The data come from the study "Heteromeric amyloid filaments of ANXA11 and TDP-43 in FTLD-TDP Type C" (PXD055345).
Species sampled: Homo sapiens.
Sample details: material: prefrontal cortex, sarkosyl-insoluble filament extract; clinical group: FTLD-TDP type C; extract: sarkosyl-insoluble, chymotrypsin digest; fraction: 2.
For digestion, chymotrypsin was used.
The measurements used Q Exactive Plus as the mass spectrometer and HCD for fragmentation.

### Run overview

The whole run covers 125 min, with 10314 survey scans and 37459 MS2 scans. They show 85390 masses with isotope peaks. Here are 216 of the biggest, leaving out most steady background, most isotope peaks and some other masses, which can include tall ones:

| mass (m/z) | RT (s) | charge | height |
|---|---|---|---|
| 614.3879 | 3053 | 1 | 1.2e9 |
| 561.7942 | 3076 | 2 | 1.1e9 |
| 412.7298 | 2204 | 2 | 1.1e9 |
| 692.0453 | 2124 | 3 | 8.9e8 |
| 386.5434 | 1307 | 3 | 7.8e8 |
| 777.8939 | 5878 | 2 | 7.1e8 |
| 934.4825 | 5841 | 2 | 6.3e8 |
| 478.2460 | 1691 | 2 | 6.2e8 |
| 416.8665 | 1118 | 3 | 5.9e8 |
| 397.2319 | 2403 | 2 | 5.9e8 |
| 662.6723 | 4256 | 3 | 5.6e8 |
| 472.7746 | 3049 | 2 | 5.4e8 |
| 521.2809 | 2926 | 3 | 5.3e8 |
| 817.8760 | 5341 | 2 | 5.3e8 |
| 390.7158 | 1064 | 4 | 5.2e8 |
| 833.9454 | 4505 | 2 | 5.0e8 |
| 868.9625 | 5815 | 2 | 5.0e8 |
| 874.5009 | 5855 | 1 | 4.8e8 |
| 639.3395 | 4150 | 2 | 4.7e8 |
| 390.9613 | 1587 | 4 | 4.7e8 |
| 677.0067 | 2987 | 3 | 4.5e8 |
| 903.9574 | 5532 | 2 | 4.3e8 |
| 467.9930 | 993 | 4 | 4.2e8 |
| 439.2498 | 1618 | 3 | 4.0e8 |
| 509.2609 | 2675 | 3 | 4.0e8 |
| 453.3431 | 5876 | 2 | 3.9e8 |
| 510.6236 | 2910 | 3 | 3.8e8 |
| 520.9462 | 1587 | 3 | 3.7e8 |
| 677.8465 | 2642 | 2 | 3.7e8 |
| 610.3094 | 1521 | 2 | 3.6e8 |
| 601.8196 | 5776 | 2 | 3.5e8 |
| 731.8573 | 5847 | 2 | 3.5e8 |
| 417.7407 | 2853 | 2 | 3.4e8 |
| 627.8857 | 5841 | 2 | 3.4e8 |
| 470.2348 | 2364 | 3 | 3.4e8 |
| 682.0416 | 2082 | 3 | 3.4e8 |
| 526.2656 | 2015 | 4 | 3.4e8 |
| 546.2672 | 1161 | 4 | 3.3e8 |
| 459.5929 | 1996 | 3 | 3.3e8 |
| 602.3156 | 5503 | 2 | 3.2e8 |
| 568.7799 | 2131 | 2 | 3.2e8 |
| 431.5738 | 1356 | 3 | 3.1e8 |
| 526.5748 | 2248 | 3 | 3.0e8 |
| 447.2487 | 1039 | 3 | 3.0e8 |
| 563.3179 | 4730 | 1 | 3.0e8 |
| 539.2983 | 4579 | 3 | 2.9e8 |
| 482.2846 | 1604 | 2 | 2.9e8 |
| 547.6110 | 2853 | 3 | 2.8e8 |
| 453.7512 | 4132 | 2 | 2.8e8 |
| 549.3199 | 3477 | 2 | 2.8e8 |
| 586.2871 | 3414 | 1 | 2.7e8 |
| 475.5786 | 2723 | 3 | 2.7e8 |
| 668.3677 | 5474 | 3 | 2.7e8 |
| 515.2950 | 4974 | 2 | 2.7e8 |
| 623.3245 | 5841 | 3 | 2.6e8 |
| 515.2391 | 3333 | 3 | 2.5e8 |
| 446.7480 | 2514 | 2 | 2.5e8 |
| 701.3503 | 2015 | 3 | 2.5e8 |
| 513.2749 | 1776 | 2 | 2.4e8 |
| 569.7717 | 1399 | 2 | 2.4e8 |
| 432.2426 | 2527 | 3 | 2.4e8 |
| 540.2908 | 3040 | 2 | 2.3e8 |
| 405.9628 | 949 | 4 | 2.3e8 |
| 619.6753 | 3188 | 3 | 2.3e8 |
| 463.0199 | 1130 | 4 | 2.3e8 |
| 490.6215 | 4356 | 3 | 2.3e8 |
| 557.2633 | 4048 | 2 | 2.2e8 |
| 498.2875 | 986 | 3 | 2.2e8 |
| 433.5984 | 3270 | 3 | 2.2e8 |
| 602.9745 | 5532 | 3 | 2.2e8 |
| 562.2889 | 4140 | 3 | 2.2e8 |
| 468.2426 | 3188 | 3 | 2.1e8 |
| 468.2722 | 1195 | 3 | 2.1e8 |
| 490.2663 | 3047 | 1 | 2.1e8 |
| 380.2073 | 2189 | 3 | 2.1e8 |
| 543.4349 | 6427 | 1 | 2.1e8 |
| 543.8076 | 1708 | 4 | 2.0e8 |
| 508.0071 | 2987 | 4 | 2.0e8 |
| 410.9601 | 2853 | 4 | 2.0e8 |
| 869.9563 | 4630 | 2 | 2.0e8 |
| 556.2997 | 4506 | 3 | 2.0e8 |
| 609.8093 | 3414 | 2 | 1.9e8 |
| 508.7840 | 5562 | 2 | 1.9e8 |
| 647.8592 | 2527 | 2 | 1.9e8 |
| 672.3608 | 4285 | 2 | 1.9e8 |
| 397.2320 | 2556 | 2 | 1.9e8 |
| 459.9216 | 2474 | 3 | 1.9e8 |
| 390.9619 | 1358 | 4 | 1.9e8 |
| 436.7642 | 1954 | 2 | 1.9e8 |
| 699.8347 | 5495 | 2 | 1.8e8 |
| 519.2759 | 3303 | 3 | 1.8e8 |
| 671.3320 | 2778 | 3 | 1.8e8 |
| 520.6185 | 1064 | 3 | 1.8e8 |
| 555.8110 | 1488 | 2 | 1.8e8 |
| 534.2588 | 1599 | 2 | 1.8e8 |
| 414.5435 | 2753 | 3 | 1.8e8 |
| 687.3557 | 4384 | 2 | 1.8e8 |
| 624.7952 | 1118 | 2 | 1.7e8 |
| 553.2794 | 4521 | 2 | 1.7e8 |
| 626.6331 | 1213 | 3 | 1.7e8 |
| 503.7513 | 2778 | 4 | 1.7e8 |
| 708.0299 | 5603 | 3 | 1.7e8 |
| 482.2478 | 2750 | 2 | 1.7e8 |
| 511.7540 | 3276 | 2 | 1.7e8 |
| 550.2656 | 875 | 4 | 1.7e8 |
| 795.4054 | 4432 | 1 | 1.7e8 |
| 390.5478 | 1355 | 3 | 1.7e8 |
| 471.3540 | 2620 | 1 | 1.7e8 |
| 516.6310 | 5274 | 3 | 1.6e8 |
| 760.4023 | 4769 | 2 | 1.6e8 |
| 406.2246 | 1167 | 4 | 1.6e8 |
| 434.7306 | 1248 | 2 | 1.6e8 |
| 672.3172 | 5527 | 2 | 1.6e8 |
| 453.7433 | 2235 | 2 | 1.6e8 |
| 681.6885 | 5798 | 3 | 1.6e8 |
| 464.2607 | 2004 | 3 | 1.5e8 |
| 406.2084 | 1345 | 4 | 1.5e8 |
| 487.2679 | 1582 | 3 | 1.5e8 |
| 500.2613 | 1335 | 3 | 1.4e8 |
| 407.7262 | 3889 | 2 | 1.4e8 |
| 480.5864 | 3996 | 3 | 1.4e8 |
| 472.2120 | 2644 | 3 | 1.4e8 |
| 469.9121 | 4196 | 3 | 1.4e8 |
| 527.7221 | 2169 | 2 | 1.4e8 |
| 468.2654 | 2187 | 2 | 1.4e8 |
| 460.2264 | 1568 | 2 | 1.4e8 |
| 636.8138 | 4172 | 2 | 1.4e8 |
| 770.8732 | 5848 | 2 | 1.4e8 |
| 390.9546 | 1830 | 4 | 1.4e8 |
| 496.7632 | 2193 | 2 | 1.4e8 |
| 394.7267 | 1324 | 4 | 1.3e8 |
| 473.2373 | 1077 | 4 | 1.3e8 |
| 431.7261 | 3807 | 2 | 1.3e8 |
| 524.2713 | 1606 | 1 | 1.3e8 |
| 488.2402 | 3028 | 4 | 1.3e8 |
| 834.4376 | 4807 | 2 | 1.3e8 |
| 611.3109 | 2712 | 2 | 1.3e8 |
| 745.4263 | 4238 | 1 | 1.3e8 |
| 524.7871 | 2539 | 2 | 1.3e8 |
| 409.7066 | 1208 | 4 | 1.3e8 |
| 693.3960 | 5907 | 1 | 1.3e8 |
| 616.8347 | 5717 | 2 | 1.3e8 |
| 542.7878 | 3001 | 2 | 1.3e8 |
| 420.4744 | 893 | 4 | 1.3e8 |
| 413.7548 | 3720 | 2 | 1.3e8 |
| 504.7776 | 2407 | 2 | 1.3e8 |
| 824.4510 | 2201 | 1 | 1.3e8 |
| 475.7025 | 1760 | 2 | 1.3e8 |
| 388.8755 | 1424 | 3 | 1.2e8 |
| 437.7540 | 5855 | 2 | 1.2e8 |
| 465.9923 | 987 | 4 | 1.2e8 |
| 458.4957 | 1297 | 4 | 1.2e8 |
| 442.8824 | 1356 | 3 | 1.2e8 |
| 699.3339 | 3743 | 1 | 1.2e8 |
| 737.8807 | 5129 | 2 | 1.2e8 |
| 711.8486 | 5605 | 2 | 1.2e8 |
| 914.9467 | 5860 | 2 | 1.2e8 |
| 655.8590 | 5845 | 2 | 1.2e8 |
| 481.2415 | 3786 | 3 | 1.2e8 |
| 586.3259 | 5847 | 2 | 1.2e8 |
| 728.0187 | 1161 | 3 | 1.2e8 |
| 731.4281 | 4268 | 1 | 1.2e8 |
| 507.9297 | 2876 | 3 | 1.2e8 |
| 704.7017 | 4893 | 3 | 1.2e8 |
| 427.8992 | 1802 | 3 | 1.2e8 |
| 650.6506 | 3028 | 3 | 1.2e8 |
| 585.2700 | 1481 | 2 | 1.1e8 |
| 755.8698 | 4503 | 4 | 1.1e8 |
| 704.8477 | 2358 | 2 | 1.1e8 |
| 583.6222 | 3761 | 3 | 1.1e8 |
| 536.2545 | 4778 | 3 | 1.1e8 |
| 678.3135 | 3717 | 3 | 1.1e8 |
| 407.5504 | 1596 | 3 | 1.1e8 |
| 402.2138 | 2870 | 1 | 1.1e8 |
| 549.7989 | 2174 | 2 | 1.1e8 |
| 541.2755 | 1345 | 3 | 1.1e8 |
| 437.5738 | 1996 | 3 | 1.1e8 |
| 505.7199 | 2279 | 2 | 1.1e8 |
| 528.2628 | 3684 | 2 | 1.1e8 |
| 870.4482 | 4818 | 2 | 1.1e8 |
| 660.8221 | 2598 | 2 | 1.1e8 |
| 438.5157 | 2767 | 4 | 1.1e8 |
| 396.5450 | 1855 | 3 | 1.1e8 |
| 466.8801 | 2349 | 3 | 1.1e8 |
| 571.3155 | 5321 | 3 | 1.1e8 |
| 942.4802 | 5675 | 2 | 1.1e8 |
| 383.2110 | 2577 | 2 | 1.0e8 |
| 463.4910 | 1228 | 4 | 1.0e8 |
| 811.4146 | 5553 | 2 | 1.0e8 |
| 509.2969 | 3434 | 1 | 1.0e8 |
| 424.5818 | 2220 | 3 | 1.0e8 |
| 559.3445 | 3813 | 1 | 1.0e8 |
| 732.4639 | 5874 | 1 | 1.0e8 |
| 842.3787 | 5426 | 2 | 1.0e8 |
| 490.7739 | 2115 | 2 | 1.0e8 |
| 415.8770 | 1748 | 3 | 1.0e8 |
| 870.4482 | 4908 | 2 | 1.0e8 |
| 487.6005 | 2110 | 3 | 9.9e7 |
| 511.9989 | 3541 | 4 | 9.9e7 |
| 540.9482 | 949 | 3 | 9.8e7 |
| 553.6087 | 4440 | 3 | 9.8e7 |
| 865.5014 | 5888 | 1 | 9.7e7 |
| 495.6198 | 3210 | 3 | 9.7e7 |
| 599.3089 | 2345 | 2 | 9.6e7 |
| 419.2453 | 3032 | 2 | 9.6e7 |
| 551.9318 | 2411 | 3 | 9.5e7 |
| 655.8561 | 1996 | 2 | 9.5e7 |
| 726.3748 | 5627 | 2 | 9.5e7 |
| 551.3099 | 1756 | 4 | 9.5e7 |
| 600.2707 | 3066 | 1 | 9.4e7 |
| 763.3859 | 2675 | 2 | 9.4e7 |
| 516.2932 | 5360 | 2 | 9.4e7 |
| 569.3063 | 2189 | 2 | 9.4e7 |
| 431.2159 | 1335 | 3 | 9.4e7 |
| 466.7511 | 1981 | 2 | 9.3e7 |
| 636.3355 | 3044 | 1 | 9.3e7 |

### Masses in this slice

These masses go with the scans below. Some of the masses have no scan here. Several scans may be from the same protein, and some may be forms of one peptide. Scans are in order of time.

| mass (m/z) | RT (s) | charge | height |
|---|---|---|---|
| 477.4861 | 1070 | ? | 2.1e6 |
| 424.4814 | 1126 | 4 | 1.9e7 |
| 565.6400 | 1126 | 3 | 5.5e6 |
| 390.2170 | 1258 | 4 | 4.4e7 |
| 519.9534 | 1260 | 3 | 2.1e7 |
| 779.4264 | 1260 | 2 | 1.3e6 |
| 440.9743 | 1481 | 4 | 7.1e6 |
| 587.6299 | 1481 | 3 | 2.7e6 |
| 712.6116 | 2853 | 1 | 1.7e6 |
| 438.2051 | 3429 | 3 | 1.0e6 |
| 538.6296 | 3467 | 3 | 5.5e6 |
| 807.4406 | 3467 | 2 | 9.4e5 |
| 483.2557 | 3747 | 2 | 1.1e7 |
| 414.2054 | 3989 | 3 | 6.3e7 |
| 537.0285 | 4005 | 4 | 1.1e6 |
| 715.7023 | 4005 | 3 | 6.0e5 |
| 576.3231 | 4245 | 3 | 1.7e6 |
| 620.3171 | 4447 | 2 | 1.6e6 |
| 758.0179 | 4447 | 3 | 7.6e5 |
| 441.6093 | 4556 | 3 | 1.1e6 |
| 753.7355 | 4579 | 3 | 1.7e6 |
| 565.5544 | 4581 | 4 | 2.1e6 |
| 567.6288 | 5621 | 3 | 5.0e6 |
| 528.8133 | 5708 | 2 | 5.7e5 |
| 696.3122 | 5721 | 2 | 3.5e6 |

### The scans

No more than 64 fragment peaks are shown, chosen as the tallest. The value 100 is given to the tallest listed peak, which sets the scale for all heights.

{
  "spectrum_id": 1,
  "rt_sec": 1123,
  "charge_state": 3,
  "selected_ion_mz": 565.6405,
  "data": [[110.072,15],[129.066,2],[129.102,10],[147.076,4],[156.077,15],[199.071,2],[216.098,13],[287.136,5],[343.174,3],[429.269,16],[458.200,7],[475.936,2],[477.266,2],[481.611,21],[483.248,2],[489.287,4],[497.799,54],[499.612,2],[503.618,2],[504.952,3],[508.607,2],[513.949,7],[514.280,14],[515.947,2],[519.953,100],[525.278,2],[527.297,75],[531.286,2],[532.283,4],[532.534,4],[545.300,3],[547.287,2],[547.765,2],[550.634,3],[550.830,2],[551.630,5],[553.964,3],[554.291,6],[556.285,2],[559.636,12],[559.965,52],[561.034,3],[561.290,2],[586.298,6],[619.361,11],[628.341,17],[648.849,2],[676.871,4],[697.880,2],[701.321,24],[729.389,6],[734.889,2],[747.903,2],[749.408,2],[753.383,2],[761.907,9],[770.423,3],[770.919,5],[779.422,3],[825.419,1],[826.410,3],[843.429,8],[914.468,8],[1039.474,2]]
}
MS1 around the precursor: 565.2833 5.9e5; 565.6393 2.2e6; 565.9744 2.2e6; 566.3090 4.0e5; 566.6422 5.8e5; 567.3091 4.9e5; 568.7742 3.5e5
Matched peaks:
ion	m/z
y1 +H	156.077
y8 2+	497.799
y10 2+ +KD	619.361
y11 2+ +D	676.871
y12 3+ +R	503.618
y13 3+ +A	527.297
b3 +DAR	343.174
b4 +D	458.200
b5 +K	586.298
b6 +D	701.321
b13 2+	770.423
y8-NH3 2+	489.287
b12-NH3 2+	697.880
b13-NH3 2+	761.907
parent-H2O 3+	559.636
parent-NH3 3+	559.965
imm(H)	110.072
b13 2+ iso1	770.919
Sequences that fit:
- DARDKDSIRRVVQH [90%]
Source protein: NADH dehydrogenase [ubiquinone] 1 alpha subcomplex subunit 9, mitochondrial (NDUFA9, Q16795)

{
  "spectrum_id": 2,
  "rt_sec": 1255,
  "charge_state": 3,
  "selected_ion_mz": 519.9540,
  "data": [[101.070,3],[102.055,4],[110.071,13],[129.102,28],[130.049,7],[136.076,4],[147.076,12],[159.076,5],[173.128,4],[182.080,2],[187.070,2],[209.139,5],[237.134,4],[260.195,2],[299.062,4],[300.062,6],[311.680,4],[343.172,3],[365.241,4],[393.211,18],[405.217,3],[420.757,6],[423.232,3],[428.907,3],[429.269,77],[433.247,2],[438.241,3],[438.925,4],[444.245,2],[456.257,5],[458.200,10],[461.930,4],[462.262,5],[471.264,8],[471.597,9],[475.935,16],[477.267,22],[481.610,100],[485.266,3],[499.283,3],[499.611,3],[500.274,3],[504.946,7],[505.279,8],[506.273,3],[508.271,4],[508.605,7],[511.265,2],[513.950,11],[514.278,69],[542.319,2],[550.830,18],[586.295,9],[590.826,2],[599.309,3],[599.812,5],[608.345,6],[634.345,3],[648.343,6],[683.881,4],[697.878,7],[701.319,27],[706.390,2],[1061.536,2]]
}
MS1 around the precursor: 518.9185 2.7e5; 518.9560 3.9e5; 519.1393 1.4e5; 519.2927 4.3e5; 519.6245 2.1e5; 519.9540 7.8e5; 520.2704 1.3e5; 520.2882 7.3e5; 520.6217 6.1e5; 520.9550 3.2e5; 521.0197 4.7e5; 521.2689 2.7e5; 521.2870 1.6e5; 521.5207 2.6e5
Against scan 1, this peptide measures about 137.06 Da lighter. The peaks in common include scan 1's b3, b4, b5 and b6. Moved by the same mass, divided by the ion's charge: that scan's y8 2+ to 429.269 (y7 2+ here), y10 2+ to 550.830 (y9 2+ here), y11 2+ to 608.345 (y10 2+ here), y13 3+ to 481.610 (y12 3+ here).
Matched peaks:
ion	m/z
y1 +Q	147.076
y7 2+	429.269
y9 2+ +KD	550.830
y10 2+ +D	608.345
y12 3+ +AR	481.610
b2 +DA	187.070
b3 +R	343.172
b4 +D	458.200
b5 +K	586.295
b6 +D	701.319
b12 2+	706.390
y1-NH3	130.049
y7-NH3 2+	420.757
y9-NH3 2+	542.319
b11-NH3 2+	648.343
b12-NH3 2+	697.878
a2	159.076
parent-H2O 3+	513.950
parent-NH3 3+	514.278
int KDSI	444.245
int ARDK	471.264
imm(Q)	101.070
Sequences that fit:
- DARDKDSIRRVVQ [99%]
Source protein: NADH dehydrogenase [ubiquinone] 1 alpha subcomplex subunit 9, mitochondrial (NDUFA9, Q16795)

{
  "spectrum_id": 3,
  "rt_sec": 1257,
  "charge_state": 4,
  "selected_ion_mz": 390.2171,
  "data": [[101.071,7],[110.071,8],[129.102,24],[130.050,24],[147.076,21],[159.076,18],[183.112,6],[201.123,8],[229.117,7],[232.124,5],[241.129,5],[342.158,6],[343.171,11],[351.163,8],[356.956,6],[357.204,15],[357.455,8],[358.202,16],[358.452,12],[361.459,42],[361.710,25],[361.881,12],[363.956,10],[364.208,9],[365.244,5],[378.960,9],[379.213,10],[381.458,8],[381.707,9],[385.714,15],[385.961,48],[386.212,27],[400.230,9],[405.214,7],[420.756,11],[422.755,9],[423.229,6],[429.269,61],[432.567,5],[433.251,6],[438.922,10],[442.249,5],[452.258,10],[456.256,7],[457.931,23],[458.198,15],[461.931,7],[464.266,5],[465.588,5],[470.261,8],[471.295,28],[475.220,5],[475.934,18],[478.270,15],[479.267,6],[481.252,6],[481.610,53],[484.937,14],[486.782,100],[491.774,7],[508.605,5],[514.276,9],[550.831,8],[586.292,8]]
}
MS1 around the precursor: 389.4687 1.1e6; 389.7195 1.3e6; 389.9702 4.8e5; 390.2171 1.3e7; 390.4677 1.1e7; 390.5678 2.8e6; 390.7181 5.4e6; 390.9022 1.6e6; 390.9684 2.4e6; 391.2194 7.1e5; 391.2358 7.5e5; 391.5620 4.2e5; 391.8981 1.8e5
The same neutral mass as scan 2, at another charge and at about the same time. The peaks in common include scan 2's b3, b4, b5, y1, y7 2+, y9 2+ and y12 3+.
Matched peaks:
ion	m/z
y1 +Q	147.076
y7 2+	429.269
y8 2+ +D	486.782
y9 2+ +K	550.831
y11 3+ +RD	457.931
y12 3+ +A	481.610
y12 4+	361.459
b3 +DAR	343.171
b4 +D	458.198
b5 +K	586.292
b6 2+ +D	351.163
b10 3+	405.214
y1-NH3	130.050
y2-NH3	229.117
y7-NH3 2+	420.756
y8-NH3 2+	478.270
b6-H2O 2+	342.158
a2	159.076
parent-H2O 4+	385.714
parent-NH3 4+	385.961
int SI-H2O	183.112
int SI	201.123
int RDK	400.230
imm(Q)	101.071
y12 4+ iso1	361.710
parent-NH3 4+ iso1	386.212
Sequences that fit:
- DARDKDSIRRVVQ [99%]
Source protein: NADH dehydrogenase [ubiquinone] 1 alpha subcomplex subunit 9, mitochondrial (NDUFA9, Q16795)

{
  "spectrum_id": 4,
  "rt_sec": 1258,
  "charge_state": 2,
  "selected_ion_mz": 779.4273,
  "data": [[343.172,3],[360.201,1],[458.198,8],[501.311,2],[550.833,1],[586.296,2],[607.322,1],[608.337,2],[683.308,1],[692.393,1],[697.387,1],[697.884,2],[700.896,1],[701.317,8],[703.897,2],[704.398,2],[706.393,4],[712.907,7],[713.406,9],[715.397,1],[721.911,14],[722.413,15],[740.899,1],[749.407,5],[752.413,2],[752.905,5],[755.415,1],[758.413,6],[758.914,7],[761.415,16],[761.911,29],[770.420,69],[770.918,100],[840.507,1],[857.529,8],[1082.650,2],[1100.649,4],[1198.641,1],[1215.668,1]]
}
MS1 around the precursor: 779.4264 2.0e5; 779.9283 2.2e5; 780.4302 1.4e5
The same neutral mass as scan 2, in a different charge state and at about the same time. Shared peaks include scan 2's b3, b4, b5, b6, b12 2+, y9 2+ and y10 2+.
Matched peaks:
ion	m/z
y4	501.311
y7 +SIR	857.529
y9 +KD	1100.649
y9 2+	550.833
y10 +D	1215.668
y10 2+	608.337
y12 2+ +AR	721.911
b3 +DAR	343.172
b4 +D	458.198
b5 +K	586.296
b6 +D	701.317
b10 2+	607.322
b12 2+ +VV	706.393
y7-NH3	840.507
y9-H2O	1082.650
y10-NH3	1198.641
y12-H2O 2+	712.907
y12-NH3 2+	713.406
b6-H2O	683.308
b12-H2O 2+	697.387
b12-NH3 2+	697.884
parent-H2O 2+	770.420
parent-NH3 2+	770.918
y12 2+ iso1	722.413
Sequences that fit:
- DARDKDSIRRVVQ [99%]
Source protein: NADH dehydrogenase [ubiquinone] 1 alpha subcomplex subunit 9, mitochondrial (NDUFA9, Q16795)

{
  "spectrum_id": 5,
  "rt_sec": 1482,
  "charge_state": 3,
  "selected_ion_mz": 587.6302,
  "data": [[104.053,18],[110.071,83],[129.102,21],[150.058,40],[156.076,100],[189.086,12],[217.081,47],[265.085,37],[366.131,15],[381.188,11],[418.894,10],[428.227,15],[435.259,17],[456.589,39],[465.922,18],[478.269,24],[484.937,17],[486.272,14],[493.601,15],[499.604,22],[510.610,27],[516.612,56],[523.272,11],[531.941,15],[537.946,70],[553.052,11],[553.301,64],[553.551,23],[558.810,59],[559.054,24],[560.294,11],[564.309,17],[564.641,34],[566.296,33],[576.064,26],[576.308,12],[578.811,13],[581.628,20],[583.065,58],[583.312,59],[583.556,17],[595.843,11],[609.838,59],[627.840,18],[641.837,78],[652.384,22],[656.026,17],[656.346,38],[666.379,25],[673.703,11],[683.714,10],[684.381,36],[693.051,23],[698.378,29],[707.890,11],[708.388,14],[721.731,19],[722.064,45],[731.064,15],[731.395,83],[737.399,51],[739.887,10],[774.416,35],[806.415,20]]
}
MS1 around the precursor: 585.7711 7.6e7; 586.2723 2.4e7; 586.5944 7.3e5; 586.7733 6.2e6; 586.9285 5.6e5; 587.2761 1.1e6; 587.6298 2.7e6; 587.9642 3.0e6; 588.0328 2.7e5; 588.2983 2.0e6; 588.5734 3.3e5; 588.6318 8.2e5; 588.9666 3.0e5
Matched peaks:
ion	m/z
y1 +M	150.058
y2 +D	265.085
y3 +T	366.131
b10 2+	641.837
b11 2+ +I	698.378
b13 2+ +TD	806.415
parent-CH4SO 3+	566.296
parent-H2O 3+	581.628
imm(M)	104.053
imm(H)	110.071
Sequences that fit:
- ITRDKVERM[Oxidation]HITDM [90%]
Source protein: NADH dehydrogenase [ubiquinone] 1 alpha subcomplex subunit 9, mitochondrial (NDUFA9, Q16795)

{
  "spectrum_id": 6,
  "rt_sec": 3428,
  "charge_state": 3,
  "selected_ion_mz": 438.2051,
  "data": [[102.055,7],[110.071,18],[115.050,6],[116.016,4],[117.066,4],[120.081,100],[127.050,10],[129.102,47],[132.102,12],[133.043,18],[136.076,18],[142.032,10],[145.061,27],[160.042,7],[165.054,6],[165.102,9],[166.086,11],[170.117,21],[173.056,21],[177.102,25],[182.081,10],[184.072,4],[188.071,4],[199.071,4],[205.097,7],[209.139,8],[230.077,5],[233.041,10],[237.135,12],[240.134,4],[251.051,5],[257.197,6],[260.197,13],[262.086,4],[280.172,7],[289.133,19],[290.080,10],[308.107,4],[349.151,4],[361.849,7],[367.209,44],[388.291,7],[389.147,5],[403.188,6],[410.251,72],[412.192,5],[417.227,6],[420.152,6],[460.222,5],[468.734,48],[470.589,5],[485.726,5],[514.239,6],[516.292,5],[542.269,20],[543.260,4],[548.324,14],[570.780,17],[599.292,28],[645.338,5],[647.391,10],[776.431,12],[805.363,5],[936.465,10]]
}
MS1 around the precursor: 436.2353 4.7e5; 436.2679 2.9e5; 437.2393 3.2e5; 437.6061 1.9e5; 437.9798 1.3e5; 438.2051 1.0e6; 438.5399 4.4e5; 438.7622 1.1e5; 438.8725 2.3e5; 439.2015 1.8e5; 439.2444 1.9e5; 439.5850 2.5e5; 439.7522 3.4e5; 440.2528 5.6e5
Matched peaks:
ion	m/z
y1 +L	132.102
y2 +K	260.197
y3 +K	388.291
y4 +C[Carbamidomethyl]	548.324
y5 +V	647.391
y6 +E	776.431
y7 +C[Carbamidomethyl]	936.465
y7 2+	468.734
y8 2+ +F	542.269
y8 3+	361.849
y9 2+ +G	570.780
y10 2+ +G	599.292
b2 +DG	173.056
b3 +G	230.077
y7-NH3 2+	460.222
a2	145.061
int C[Carbamidomethyl]EV	389.147
int C[Carbamidomethyl]KK	417.227
imm(E)	102.055
imm(F)	120.081
imm(C(cam))	133.043
Sequences that fit:
- DGGFC[Carbamidomethyl]EVC[Carbamidomethyl]KKL [99%]
Source protein: Prosaposin (PSAP, P07602)

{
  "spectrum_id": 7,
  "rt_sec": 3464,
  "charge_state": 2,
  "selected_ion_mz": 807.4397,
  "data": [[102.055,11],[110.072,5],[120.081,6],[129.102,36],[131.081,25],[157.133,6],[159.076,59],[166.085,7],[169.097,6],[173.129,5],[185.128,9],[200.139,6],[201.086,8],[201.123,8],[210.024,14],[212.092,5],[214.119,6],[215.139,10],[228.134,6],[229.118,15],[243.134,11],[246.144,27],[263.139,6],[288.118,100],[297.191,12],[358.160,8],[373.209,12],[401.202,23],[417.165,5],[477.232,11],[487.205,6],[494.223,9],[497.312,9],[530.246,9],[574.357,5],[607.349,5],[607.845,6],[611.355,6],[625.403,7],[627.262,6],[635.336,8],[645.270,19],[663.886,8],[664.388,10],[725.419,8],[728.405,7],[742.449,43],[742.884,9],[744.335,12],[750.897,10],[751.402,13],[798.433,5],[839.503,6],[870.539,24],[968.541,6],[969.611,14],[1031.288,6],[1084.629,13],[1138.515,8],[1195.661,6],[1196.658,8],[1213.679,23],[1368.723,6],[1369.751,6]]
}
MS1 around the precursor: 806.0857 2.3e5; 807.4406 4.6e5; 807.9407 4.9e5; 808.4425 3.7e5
Matched peaks:
ion	m/z
y2 +NI	246.144
y5 +KTV	574.357
y7 +PA	742.449
y8 +K	870.539
y9 +V	969.611
y10 +D	1084.629
y11 +E	1213.679
y11 2+	607.349
y12 2+ +I	663.886
y13 2+ +E	728.405
b2 +SA	159.076
b3 +E	288.118
b4 +I	401.202
b5 +E	530.246
b6 +D	645.270
b7 +V	744.335
b12 2+	635.336
b13 +V	1368.723
y2-H2O	228.134
y2-NH3	229.118
y7-NH3	725.419
y11-H2O	1195.661
y11-NH3	1196.658
b6-H2O	627.262
a2	131.081
a4	373.209
parent-H2O 2+	798.433
int PA	169.097
int TV-CO	173.129
int AK	200.139
int AE	201.086
int TV	201.123
int VN	214.119
int EI-CO	215.139
int EI	243.134
int KPA	297.191
int IED	358.160
int EIED	487.205
int PAKTVN	611.355
imm(E)	102.055
y11 2+ iso1	607.845
y12 2+ iso1	664.388
Sequences that fit:
- SAEIEDVKPAKTVNI [99%]
Source protein: NADH dehydrogenase [ubiquinone] 1 alpha subcomplex subunit 9, mitochondrial (NDUFA9, Q16795)

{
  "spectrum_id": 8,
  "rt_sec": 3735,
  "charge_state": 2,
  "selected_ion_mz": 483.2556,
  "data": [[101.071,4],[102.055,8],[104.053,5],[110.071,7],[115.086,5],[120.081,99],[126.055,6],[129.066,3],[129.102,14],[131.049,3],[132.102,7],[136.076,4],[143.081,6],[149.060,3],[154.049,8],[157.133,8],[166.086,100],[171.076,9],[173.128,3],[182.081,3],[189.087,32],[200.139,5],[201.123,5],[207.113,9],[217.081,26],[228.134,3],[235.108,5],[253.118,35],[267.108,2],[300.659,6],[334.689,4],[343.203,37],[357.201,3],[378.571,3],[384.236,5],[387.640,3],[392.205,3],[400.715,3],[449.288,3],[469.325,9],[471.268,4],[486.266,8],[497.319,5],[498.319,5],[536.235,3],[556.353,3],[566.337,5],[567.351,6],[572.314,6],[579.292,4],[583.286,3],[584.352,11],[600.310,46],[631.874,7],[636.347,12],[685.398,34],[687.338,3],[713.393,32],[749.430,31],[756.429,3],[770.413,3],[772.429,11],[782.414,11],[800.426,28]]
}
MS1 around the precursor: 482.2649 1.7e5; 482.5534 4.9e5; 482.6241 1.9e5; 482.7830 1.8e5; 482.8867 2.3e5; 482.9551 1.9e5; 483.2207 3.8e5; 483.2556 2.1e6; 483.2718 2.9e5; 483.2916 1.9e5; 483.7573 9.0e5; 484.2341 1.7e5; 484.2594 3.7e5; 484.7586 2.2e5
Matched peaks:
ion	m/z
y1 +F	166.086
y2 +S	253.118
y5 +RNI	636.347
y6 +I	749.430
b2 +SE	217.081
b4 +IR	486.266
b5 +N	600.310
b5 2+	300.659
b6 +I	713.393
b6 2+	357.201
b7 +S	800.426
b7 2+	400.715
y2-H2O	235.108
b5-NH3	583.286
b7-H2O	782.414
b7-NH3 2+	392.205
a2	189.087
a5	572.314
a6	685.398
a7	772.429
int IS-CO	173.128
int NI-CO	200.139
int IS	201.123
int NI	228.134
int IRN	384.236
int RNIS	471.268
int IRNI	497.319
imm(E)	102.055
imm(F)	120.081
Sequences that fit:
- SEIRNISF [99%]
Source protein: Moesin (MSN, P26038) (or a close relative)

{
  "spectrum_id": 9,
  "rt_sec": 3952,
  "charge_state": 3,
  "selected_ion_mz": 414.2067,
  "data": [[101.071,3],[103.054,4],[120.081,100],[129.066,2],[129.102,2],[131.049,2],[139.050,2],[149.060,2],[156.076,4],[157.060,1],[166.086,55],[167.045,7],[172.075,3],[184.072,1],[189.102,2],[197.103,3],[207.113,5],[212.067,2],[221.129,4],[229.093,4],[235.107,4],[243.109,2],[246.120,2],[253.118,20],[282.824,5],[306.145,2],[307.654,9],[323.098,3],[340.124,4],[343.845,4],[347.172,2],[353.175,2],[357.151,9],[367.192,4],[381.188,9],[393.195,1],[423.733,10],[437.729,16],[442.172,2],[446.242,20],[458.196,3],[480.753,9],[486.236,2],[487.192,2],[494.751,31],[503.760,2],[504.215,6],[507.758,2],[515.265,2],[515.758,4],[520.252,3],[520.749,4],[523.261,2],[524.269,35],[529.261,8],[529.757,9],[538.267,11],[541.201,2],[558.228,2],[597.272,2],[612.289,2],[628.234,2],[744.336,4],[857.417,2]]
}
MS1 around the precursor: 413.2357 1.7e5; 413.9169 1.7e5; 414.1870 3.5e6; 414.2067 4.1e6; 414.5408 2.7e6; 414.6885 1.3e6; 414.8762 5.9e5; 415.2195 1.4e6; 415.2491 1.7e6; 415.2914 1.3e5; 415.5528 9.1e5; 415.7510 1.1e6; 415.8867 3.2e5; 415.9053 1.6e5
Matched peaks:
ion	m/z
y1 +F	166.086
y2 +S	253.118
b4	458.196
b5 2+ +R	307.654
b6 2+ +F	381.188
b7 2+ +L	437.729
b8 2+ +N	494.751
b9 2+ +S	538.267
y2-H2O	235.107
b2-NH3	197.103
b5-NH3	597.272
b6-NH3	744.336
b7-NH3	857.417
b8-NH3 2+	486.236
b9-H2O 2+	529.261
b9-NH3 2+	529.757
imm(F)	120.081
Sequences that fit:
- GREDRFLNSF [99%]
Source protein: NADH dehydrogenase [ubiquinone] 1 alpha subcomplex subunit 9, mitochondrial (NDUFA9, Q16795)

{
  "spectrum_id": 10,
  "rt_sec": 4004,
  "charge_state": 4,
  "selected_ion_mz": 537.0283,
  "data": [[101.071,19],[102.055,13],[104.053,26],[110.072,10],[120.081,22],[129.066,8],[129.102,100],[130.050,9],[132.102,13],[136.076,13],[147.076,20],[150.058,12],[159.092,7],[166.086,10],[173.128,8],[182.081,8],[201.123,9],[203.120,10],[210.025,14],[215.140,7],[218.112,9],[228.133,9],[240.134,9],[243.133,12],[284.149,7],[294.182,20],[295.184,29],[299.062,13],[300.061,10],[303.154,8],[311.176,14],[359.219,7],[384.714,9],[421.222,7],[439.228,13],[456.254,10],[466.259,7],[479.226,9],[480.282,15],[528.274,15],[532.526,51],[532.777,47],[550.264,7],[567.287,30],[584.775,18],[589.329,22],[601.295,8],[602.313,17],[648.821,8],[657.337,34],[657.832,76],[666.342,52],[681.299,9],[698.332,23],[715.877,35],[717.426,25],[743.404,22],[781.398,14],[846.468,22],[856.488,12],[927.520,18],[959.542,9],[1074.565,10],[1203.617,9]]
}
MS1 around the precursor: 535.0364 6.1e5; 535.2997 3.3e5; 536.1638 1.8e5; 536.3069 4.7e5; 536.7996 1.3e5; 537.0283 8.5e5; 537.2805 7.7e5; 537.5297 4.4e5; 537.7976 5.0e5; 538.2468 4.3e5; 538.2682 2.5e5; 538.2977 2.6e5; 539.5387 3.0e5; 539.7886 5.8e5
Matched peaks:
ion	m/z
y1 +L	132.102
y5	589.329
y6 +K	717.426
y6 2+	359.219
y7 +E	846.468
y8 +L	959.542
y8 2+	480.282
y10 +ED	1203.617
y10 2+	602.313
y11 2+ +Q	666.342
y12 2+ +V	715.877
y13 2+ +M	781.398
b4	456.254
y2-H2O	243.133
y11-H2O 2+	657.337
y11-NH3 2+	657.832
b4-NH3	439.228
b5-NH3	567.287
b5-NH3 2+	284.149
b6-NH3	698.332
b10-H2O 2+	584.775
a1	101.071
parent-H2O 4+	532.526
parent-NH3 4+	532.777
int VQ	228.133
imm(E)	102.055
imm(M)	104.053
Sequences that fit:
- QQKAQMVQEDLEKTRAEL [99%]
Source protein: Moesin (MSN, P26038)

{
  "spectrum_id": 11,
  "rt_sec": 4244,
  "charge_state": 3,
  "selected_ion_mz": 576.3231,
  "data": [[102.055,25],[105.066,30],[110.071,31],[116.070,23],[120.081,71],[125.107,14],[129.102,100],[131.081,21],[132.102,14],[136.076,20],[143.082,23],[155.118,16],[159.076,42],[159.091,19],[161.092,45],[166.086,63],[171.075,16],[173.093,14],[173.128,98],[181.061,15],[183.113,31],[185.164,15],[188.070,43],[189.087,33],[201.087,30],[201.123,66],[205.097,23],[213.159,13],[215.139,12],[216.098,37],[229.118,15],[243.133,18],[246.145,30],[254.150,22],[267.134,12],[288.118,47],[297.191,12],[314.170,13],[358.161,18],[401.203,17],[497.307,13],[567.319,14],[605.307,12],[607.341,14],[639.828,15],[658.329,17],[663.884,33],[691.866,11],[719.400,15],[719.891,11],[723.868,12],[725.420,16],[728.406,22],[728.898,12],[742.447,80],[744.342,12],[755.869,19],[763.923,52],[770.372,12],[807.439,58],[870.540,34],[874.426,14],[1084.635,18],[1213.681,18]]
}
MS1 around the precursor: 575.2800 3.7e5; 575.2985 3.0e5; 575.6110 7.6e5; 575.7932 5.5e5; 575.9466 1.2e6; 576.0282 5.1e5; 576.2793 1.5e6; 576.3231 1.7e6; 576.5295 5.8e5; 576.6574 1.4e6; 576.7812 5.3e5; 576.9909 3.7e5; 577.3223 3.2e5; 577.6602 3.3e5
Compared with scan 7, the neutral mass is about 113.08 Da heavier. Recurring here: that scan's y2, y7, y8, y10, y11, y11 2+, y12 2+ and y13 2+. Shifted by that mass: that scan's b3 to 401.203 (b4 here).
Matched peaks:
ion	m/z
y1 +I	132.102
y2 +N	246.145
y7	742.447
y8 +K	870.540
y10 +DV	1084.635
y11 +E	1213.681
y11 2+	607.341
y12 2+ +I	663.884
y13 2+ +E	728.406
y14 2+ +A	763.923
y15 2+ +S	807.439
b2 +LS	201.123
b4 +AE	401.203
y2-NH3	229.118
y7-NH3	725.420
y13-H2O 2+	719.400
y13-NH3 2+	719.891
b2-H2O	183.113
b3-H2O	254.150
a2	173.128
int SAE	288.118
int KPA	297.191
int AEI	314.170
int IED	358.161
int PAKTV	497.307
imm(E)	102.055
Sequences that fit:
- LSAEIEDVKPAKTVNI [99%]
Source protein: NADH dehydrogenase [ubiquinone] 1 alpha subcomplex subunit 9, mitochondrial (NDUFA9, Q16795)

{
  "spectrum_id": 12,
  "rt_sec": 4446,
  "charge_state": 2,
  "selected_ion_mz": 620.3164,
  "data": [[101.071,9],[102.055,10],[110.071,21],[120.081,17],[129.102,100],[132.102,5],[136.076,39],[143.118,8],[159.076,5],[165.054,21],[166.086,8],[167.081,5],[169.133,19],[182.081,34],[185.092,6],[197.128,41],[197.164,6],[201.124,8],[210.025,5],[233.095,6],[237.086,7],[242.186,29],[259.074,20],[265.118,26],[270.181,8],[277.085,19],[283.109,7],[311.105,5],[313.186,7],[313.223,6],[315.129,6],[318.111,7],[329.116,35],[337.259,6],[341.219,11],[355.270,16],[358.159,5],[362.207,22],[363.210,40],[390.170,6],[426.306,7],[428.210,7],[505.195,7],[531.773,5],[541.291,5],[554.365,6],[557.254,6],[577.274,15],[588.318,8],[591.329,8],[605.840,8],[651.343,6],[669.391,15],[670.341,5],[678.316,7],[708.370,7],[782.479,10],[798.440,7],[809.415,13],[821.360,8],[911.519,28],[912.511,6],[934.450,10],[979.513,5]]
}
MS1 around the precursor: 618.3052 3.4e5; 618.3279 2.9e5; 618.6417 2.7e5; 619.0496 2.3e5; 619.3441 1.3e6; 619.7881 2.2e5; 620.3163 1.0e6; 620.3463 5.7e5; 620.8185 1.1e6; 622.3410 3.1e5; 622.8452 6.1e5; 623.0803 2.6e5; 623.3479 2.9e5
Matched peaks:
ion	m/z
y1 +Y	182.081
y2 +M[Oxidation]	329.116
b2 +LK	242.186
b3 +I	355.270
b4 +A	426.306
b5 +Q	554.365
b6 +D	669.391
b7 +L	782.479
b8 +E	911.519
y2-CH4SO	265.118
y2-H2O	311.105
y8-CH4SO	934.450
b3-H2O	337.259
parent-CH4SO 2+	588.318
int IAQ	313.186
int KIA	313.223
int AQD	315.129
int DLE	358.159
int LEM[Oxidation]	390.170
int DLEM[Oxidation]	505.195
imm(Q)	101.071
imm(E)	102.055
imm(Y)	136.076
Sequences that fit:
- LKIAQDLEM[Oxidation]Y [99%]
Source protein: Moesin (MSN, P26038) (or a close relative)

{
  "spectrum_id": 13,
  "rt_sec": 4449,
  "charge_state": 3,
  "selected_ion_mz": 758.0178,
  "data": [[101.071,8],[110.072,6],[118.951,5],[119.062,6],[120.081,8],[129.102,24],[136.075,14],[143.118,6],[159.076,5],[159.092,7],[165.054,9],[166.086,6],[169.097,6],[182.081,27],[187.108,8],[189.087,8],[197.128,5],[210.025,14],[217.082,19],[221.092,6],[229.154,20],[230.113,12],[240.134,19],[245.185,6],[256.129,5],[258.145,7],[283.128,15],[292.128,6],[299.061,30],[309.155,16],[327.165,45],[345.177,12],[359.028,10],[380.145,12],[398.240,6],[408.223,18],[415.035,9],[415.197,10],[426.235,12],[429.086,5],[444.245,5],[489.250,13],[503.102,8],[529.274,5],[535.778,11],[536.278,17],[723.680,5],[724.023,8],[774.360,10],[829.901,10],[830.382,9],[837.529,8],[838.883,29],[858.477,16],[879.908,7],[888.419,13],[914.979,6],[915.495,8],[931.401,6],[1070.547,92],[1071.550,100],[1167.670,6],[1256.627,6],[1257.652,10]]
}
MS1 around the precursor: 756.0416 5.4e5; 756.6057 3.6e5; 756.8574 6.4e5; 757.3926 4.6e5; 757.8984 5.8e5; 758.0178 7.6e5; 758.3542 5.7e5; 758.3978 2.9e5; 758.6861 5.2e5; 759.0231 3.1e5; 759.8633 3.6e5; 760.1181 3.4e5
Matched peaks:
ion	m/z
y1 +Y	182.081
y2 +T	283.128
b4	489.250
b13 2+	774.360
b14 2+ +E	838.883
b15 2+ +V	888.419
y3-H2O	380.145
b15-NH3 2+	879.908
imm(Q)	101.071
imm(Y)	136.075
Sequences that fit:
- C[Carbamidomethyl]SKLPKSLSEEC[Carbamidomethyl]QEVVDTY [90%]
Source protein: Prosaposin (PSAP, P07602)

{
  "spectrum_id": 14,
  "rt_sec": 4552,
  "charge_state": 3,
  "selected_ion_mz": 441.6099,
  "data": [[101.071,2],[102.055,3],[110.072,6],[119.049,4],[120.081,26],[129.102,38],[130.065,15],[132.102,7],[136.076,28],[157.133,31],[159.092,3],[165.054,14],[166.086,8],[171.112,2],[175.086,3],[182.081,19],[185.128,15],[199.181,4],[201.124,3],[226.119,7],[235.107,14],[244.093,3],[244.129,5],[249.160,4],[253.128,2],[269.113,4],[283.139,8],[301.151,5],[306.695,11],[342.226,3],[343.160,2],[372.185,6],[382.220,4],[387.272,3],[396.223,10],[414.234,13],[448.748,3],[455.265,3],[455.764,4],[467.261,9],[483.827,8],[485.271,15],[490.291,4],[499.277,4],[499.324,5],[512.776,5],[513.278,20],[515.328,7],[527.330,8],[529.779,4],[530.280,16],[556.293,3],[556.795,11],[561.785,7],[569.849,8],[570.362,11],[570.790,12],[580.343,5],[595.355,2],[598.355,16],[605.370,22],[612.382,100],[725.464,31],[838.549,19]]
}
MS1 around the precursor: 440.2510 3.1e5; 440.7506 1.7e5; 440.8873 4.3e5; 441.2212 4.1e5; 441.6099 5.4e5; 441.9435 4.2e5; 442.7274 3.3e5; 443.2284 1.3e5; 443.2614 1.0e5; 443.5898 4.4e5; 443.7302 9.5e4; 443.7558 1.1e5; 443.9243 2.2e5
Matched peaks:
ion	m/z
y1 +L	132.102
y3 +RV	387.272
y4 +Q	515.328
y5 +P	612.382
y5 2+	306.695
y6 +L	725.464
y7 +L	838.549
y8 2+ +K	483.827
y10 2+ +GD	569.849
y11 2+ +A	605.370
b2 +LA	185.128
b5 +GDK	485.271
b6 +L	598.355
y5-NH3	595.355
b5-H2O	467.261
b6-H2O	580.343
a2	157.133
a6	570.362
int PQ	226.119
int AGD	244.093
int DK	244.129
int GDK	301.151
int AGDK	372.185
int PQR	382.220
int GDKL	414.234
imm(Q)	101.071
Sequences that fit:
- LAGDKLLPQRVL [99%]
Source protein: Moesin (MSN, P26038)

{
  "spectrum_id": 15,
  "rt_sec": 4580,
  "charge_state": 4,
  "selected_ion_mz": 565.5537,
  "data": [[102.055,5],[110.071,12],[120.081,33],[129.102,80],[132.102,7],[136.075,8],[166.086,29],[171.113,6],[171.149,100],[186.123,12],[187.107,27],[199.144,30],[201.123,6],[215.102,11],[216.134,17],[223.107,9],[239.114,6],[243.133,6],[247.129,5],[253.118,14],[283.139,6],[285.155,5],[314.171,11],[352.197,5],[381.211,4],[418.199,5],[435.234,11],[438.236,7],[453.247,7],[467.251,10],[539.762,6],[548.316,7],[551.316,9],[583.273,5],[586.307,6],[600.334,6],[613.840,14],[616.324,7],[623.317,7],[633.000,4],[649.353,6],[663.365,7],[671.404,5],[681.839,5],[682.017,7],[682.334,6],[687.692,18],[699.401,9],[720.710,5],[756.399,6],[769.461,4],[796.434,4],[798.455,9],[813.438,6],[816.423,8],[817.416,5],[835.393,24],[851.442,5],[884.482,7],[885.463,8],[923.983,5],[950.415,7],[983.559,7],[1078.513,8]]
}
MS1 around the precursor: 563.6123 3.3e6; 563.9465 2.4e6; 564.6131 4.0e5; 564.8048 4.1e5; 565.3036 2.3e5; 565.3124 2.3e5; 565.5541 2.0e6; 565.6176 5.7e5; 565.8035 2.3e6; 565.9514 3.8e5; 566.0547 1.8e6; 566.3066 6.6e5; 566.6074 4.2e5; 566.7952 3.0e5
Matched peaks:
ion	m/z
y1 +F	166.086
y2 +S	253.118
y3 +K	381.211
y4 +G	438.236
y6 +AN	623.317
y8 +PD	835.393
y8 2+	418.199
y9 +D	950.415
y10 +K	1078.513
y10 2+	539.762
y13 2+ +NAV	681.839
y16 2+ +GIV	816.423
y18 2+ +SK	923.983
y18 3+	616.324
y19 3+ +V	649.353
y20 3+ +D	687.692
y21 3+ +V	720.710
b2 +VV	199.144
b3 +D	314.171
a2	171.149
int GI	171.113
int KG	186.123
int VS	187.107
int VD	215.102
int SK	216.134
int VNA	285.155
imm(F)	120.081
y13 2+ iso1	682.334
Sequences that fit:
- VVDVSKGIVNAVKDPDANGKSF [99%]
Source protein: NADH dehydrogenase [ubiquinone] 1 alpha subcomplex subunit 9, mitochondrial (NDUFA9, Q16795)

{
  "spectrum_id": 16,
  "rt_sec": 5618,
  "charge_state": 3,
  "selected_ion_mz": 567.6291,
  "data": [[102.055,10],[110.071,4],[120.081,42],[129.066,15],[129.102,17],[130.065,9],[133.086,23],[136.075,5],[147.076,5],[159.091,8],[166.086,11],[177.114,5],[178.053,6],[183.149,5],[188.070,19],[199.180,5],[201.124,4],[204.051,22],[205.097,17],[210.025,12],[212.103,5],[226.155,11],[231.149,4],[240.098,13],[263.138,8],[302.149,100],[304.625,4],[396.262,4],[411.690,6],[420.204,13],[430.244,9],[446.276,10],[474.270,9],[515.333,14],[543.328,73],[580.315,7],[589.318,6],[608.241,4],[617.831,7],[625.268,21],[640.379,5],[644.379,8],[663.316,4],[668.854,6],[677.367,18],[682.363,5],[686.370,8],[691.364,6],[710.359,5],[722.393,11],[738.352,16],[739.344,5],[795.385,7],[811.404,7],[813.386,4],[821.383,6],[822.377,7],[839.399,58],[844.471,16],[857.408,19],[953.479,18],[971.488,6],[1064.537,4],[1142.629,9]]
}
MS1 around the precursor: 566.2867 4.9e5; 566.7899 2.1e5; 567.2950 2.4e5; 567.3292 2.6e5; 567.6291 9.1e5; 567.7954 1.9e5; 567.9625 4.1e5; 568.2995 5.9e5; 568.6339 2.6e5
Matched peaks:
ion	m/z
y1 +W	205.097
y2 +P	302.149
y7	844.471
y12 2+	722.393
b7	857.408
b2-H2O	240.098
b5-H2O	625.268
b6-H2O	738.352
b7-H2O	839.399
b7-H2O 2+	420.204
b9-H2O	1064.537
b10-H2O 2+	589.318
b11-H2O 2+	617.831
b12-H2O 2+	691.364
a1	102.055
int PK	226.155
int PKIG	396.262
int KIGF	446.276
int PKIGF	543.328
int PKIGFP	640.379
imm(F)	120.081
imm(W)	159.091
Sequences that fit:
- EQNDRLTPKIGFPW [90%]
Source protein: Moesin (MSN, P26038)

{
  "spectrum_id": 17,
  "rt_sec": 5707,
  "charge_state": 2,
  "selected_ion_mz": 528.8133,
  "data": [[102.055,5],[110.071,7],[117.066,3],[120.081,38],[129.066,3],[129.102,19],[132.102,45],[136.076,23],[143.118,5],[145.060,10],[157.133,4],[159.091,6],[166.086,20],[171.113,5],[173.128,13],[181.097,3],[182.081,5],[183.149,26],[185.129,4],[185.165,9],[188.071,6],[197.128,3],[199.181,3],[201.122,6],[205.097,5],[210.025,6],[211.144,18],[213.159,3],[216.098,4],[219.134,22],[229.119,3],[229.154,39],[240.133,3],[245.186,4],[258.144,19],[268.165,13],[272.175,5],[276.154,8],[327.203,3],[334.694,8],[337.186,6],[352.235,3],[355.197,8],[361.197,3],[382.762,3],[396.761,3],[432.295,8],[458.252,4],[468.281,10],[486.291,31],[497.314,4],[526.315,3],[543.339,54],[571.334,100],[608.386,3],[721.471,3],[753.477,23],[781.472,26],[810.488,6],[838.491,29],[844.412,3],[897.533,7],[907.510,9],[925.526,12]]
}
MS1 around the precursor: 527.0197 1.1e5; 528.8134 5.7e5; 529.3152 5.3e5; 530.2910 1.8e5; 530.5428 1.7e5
Matched peaks:
ion	m/z
y1 +L	132.102
y2 +S	219.134
y3 +G	276.154
y5 +PL	486.291
b3 +RFG	361.197
b4 +P	458.252
b5 +I	571.334
b6 2+ +P	334.694
b7 +L	781.472
b8 +G	838.491
b9 +S	925.526
y2-H2O	201.122
y3-H2O	258.144
y5-H2O	468.281
b9-H2O	907.510
a5	543.339
a7	753.477
a9	897.533
int GS-CO	117.066
int LG-CO	143.118
int GS	145.060
int LG	171.113
int PI-CO	183.149
int FG	205.097
int PI	211.144
int GPI	268.165
int PLGS	355.197
imm(F)	120.081
Sequences that fit:
- RFGPIPLGSL [99%]
Source protein: NADH dehydrogenase [ubiquinone] 1 alpha subcomplex subunit 9, mitochondrial (NDUFA9, Q16795)

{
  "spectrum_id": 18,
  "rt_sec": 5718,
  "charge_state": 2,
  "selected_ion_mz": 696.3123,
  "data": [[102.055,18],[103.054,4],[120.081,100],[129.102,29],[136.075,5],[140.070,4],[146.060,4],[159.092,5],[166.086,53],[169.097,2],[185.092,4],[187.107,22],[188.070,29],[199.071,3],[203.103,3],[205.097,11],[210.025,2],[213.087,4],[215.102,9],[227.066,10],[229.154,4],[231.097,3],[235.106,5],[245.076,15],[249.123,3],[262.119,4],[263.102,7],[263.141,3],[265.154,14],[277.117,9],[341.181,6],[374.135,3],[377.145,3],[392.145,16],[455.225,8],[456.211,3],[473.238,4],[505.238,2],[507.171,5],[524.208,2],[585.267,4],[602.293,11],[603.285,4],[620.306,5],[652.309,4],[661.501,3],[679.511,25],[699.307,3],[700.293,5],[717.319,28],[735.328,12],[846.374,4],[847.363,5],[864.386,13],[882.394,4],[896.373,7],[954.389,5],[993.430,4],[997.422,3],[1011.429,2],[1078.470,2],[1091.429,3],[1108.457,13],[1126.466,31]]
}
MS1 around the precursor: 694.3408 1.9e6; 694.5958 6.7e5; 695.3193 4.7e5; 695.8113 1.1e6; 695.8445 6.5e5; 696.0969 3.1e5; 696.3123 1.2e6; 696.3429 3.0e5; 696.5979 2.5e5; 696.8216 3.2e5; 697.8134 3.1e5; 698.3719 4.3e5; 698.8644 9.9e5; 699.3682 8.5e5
Matched peaks:
ion	m/z
y1 +F	166.086
y2 +V	265.154
b2 +ET	231.097
b4 +KN	473.238
b5 +F	620.306
b6 +D	735.328
b7 +F	882.394
b8 +E	1011.429
b9 +D	1126.466
b2-H2O	213.087
b3-H2O	341.181
b4-H2O	455.225
b4-NH3	456.211
b5-H2O	602.293
b6-H2O	717.319
b7-H2O	864.386
b8-H2O	993.430
b9-H2O	1108.457
a1	102.055
a2	203.103
int DV-CO	187.107
int DV	215.102
int ED-H2O	227.066
int FD-CO	235.106
int ED	245.076
int FE-CO	249.123
int NF	262.119
int FD	263.102
int FE	277.117
int DFE-H2O	374.135
int NFD	377.145
int DFE	392.145
int KNFD	505.238
int DFED	507.171
imm(F)	120.081
Sequences that fit:
- ETKNFDFEDVF isolated at M+1 [99%]
Source protein: NADH dehydrogenase [ubiquinone] 1 alpha subcomplex subunit 9, mitochondrial (NDUFA9, Q16795)

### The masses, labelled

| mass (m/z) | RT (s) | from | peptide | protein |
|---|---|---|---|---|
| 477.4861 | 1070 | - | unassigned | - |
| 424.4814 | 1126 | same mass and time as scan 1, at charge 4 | DARDKDSIRRVVQH | NDUFA9 |
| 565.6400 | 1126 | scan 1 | DARDKDSIRRVVQH | NDUFA9 |
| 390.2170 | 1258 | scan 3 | DARDKDSIRRVVQ | NDUFA9 |
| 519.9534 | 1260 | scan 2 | DARDKDSIRRVVQ | NDUFA9 |
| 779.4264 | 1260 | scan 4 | DARDKDSIRRVVQ | NDUFA9 |
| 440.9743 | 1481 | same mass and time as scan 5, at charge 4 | ITRDKVERM[Oxidation]HITDM | NDUFA9 |
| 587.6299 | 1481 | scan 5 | ITRDKVERM[Oxidation]HITDM | NDUFA9 |
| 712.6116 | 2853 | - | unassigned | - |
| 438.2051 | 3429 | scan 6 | DGGFC[Carbamidomethyl]EVC[Carbamidomethyl]KKL | PSAP |
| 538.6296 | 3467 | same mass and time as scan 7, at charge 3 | SAEIEDVKPAKTVNI | NDUFA9 |
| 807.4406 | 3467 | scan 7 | SAEIEDVKPAKTVNI | NDUFA9 |
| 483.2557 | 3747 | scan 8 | SEIRNISF | MSN (or a close relative) |
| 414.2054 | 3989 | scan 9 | GREDRFLNSF | NDUFA9 |
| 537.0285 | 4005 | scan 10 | QQKAQMVQEDLEKTRAEL | MSN |
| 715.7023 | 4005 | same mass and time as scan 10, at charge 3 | QQKAQMVQEDLEKTRAEL | MSN |
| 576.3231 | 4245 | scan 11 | LSAEIEDVKPAKTVNI | NDUFA9 |
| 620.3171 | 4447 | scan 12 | LKIAQDLEM[Oxidation]Y | MSN (or a close relative) |
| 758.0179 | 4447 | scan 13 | C[Carbamidomethyl]SKLPKSLSEEC[Carbamidomethyl]QEVVDTY | PSAP |
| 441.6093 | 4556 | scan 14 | LAGDKLLPQRVL | MSN |
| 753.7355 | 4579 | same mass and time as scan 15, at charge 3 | VVDVSKGIVNAVKDPDANGKSF | NDUFA9 |
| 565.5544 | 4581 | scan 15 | VVDVSKGIVNAVKDPDANGKSF | NDUFA9 |
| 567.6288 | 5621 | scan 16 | EQNDRLTPKIGFPW | MSN |
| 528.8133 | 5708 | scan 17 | RFGPIPLGSL | NDUFA9 |
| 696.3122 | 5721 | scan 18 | ETKNFDFEDVF isolated at M+1 | NDUFA9 |

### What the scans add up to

- Scans 1, 2, 3, 4, 5, 7, 9, 11, 15, 17 and 18: 9 peptides of NADH dehydrogenase [ubiquinone] 1 alpha subcomplex subunit 9, mitochondrial (NDUFA9, Q16795). These scans cover residues 109-122, 135-145, 208-217, 222-231, 242-263, 314-327 and 362-377 of its 377 residues.
- Scans 6 and 13: 2 peptides of Prosaposin (PSAP, P07602). These scans cover residues 346-364 and 405-415 of its 524 residues.
- Scans 8, 10, 12, 14 and 16: 5 peptides of Moesin (MSN, P26038). These scans cover residues 147-158, 192-201, 229-250 and 446-463 of its 577 residues. 2 of the peptides could also come from a close relative.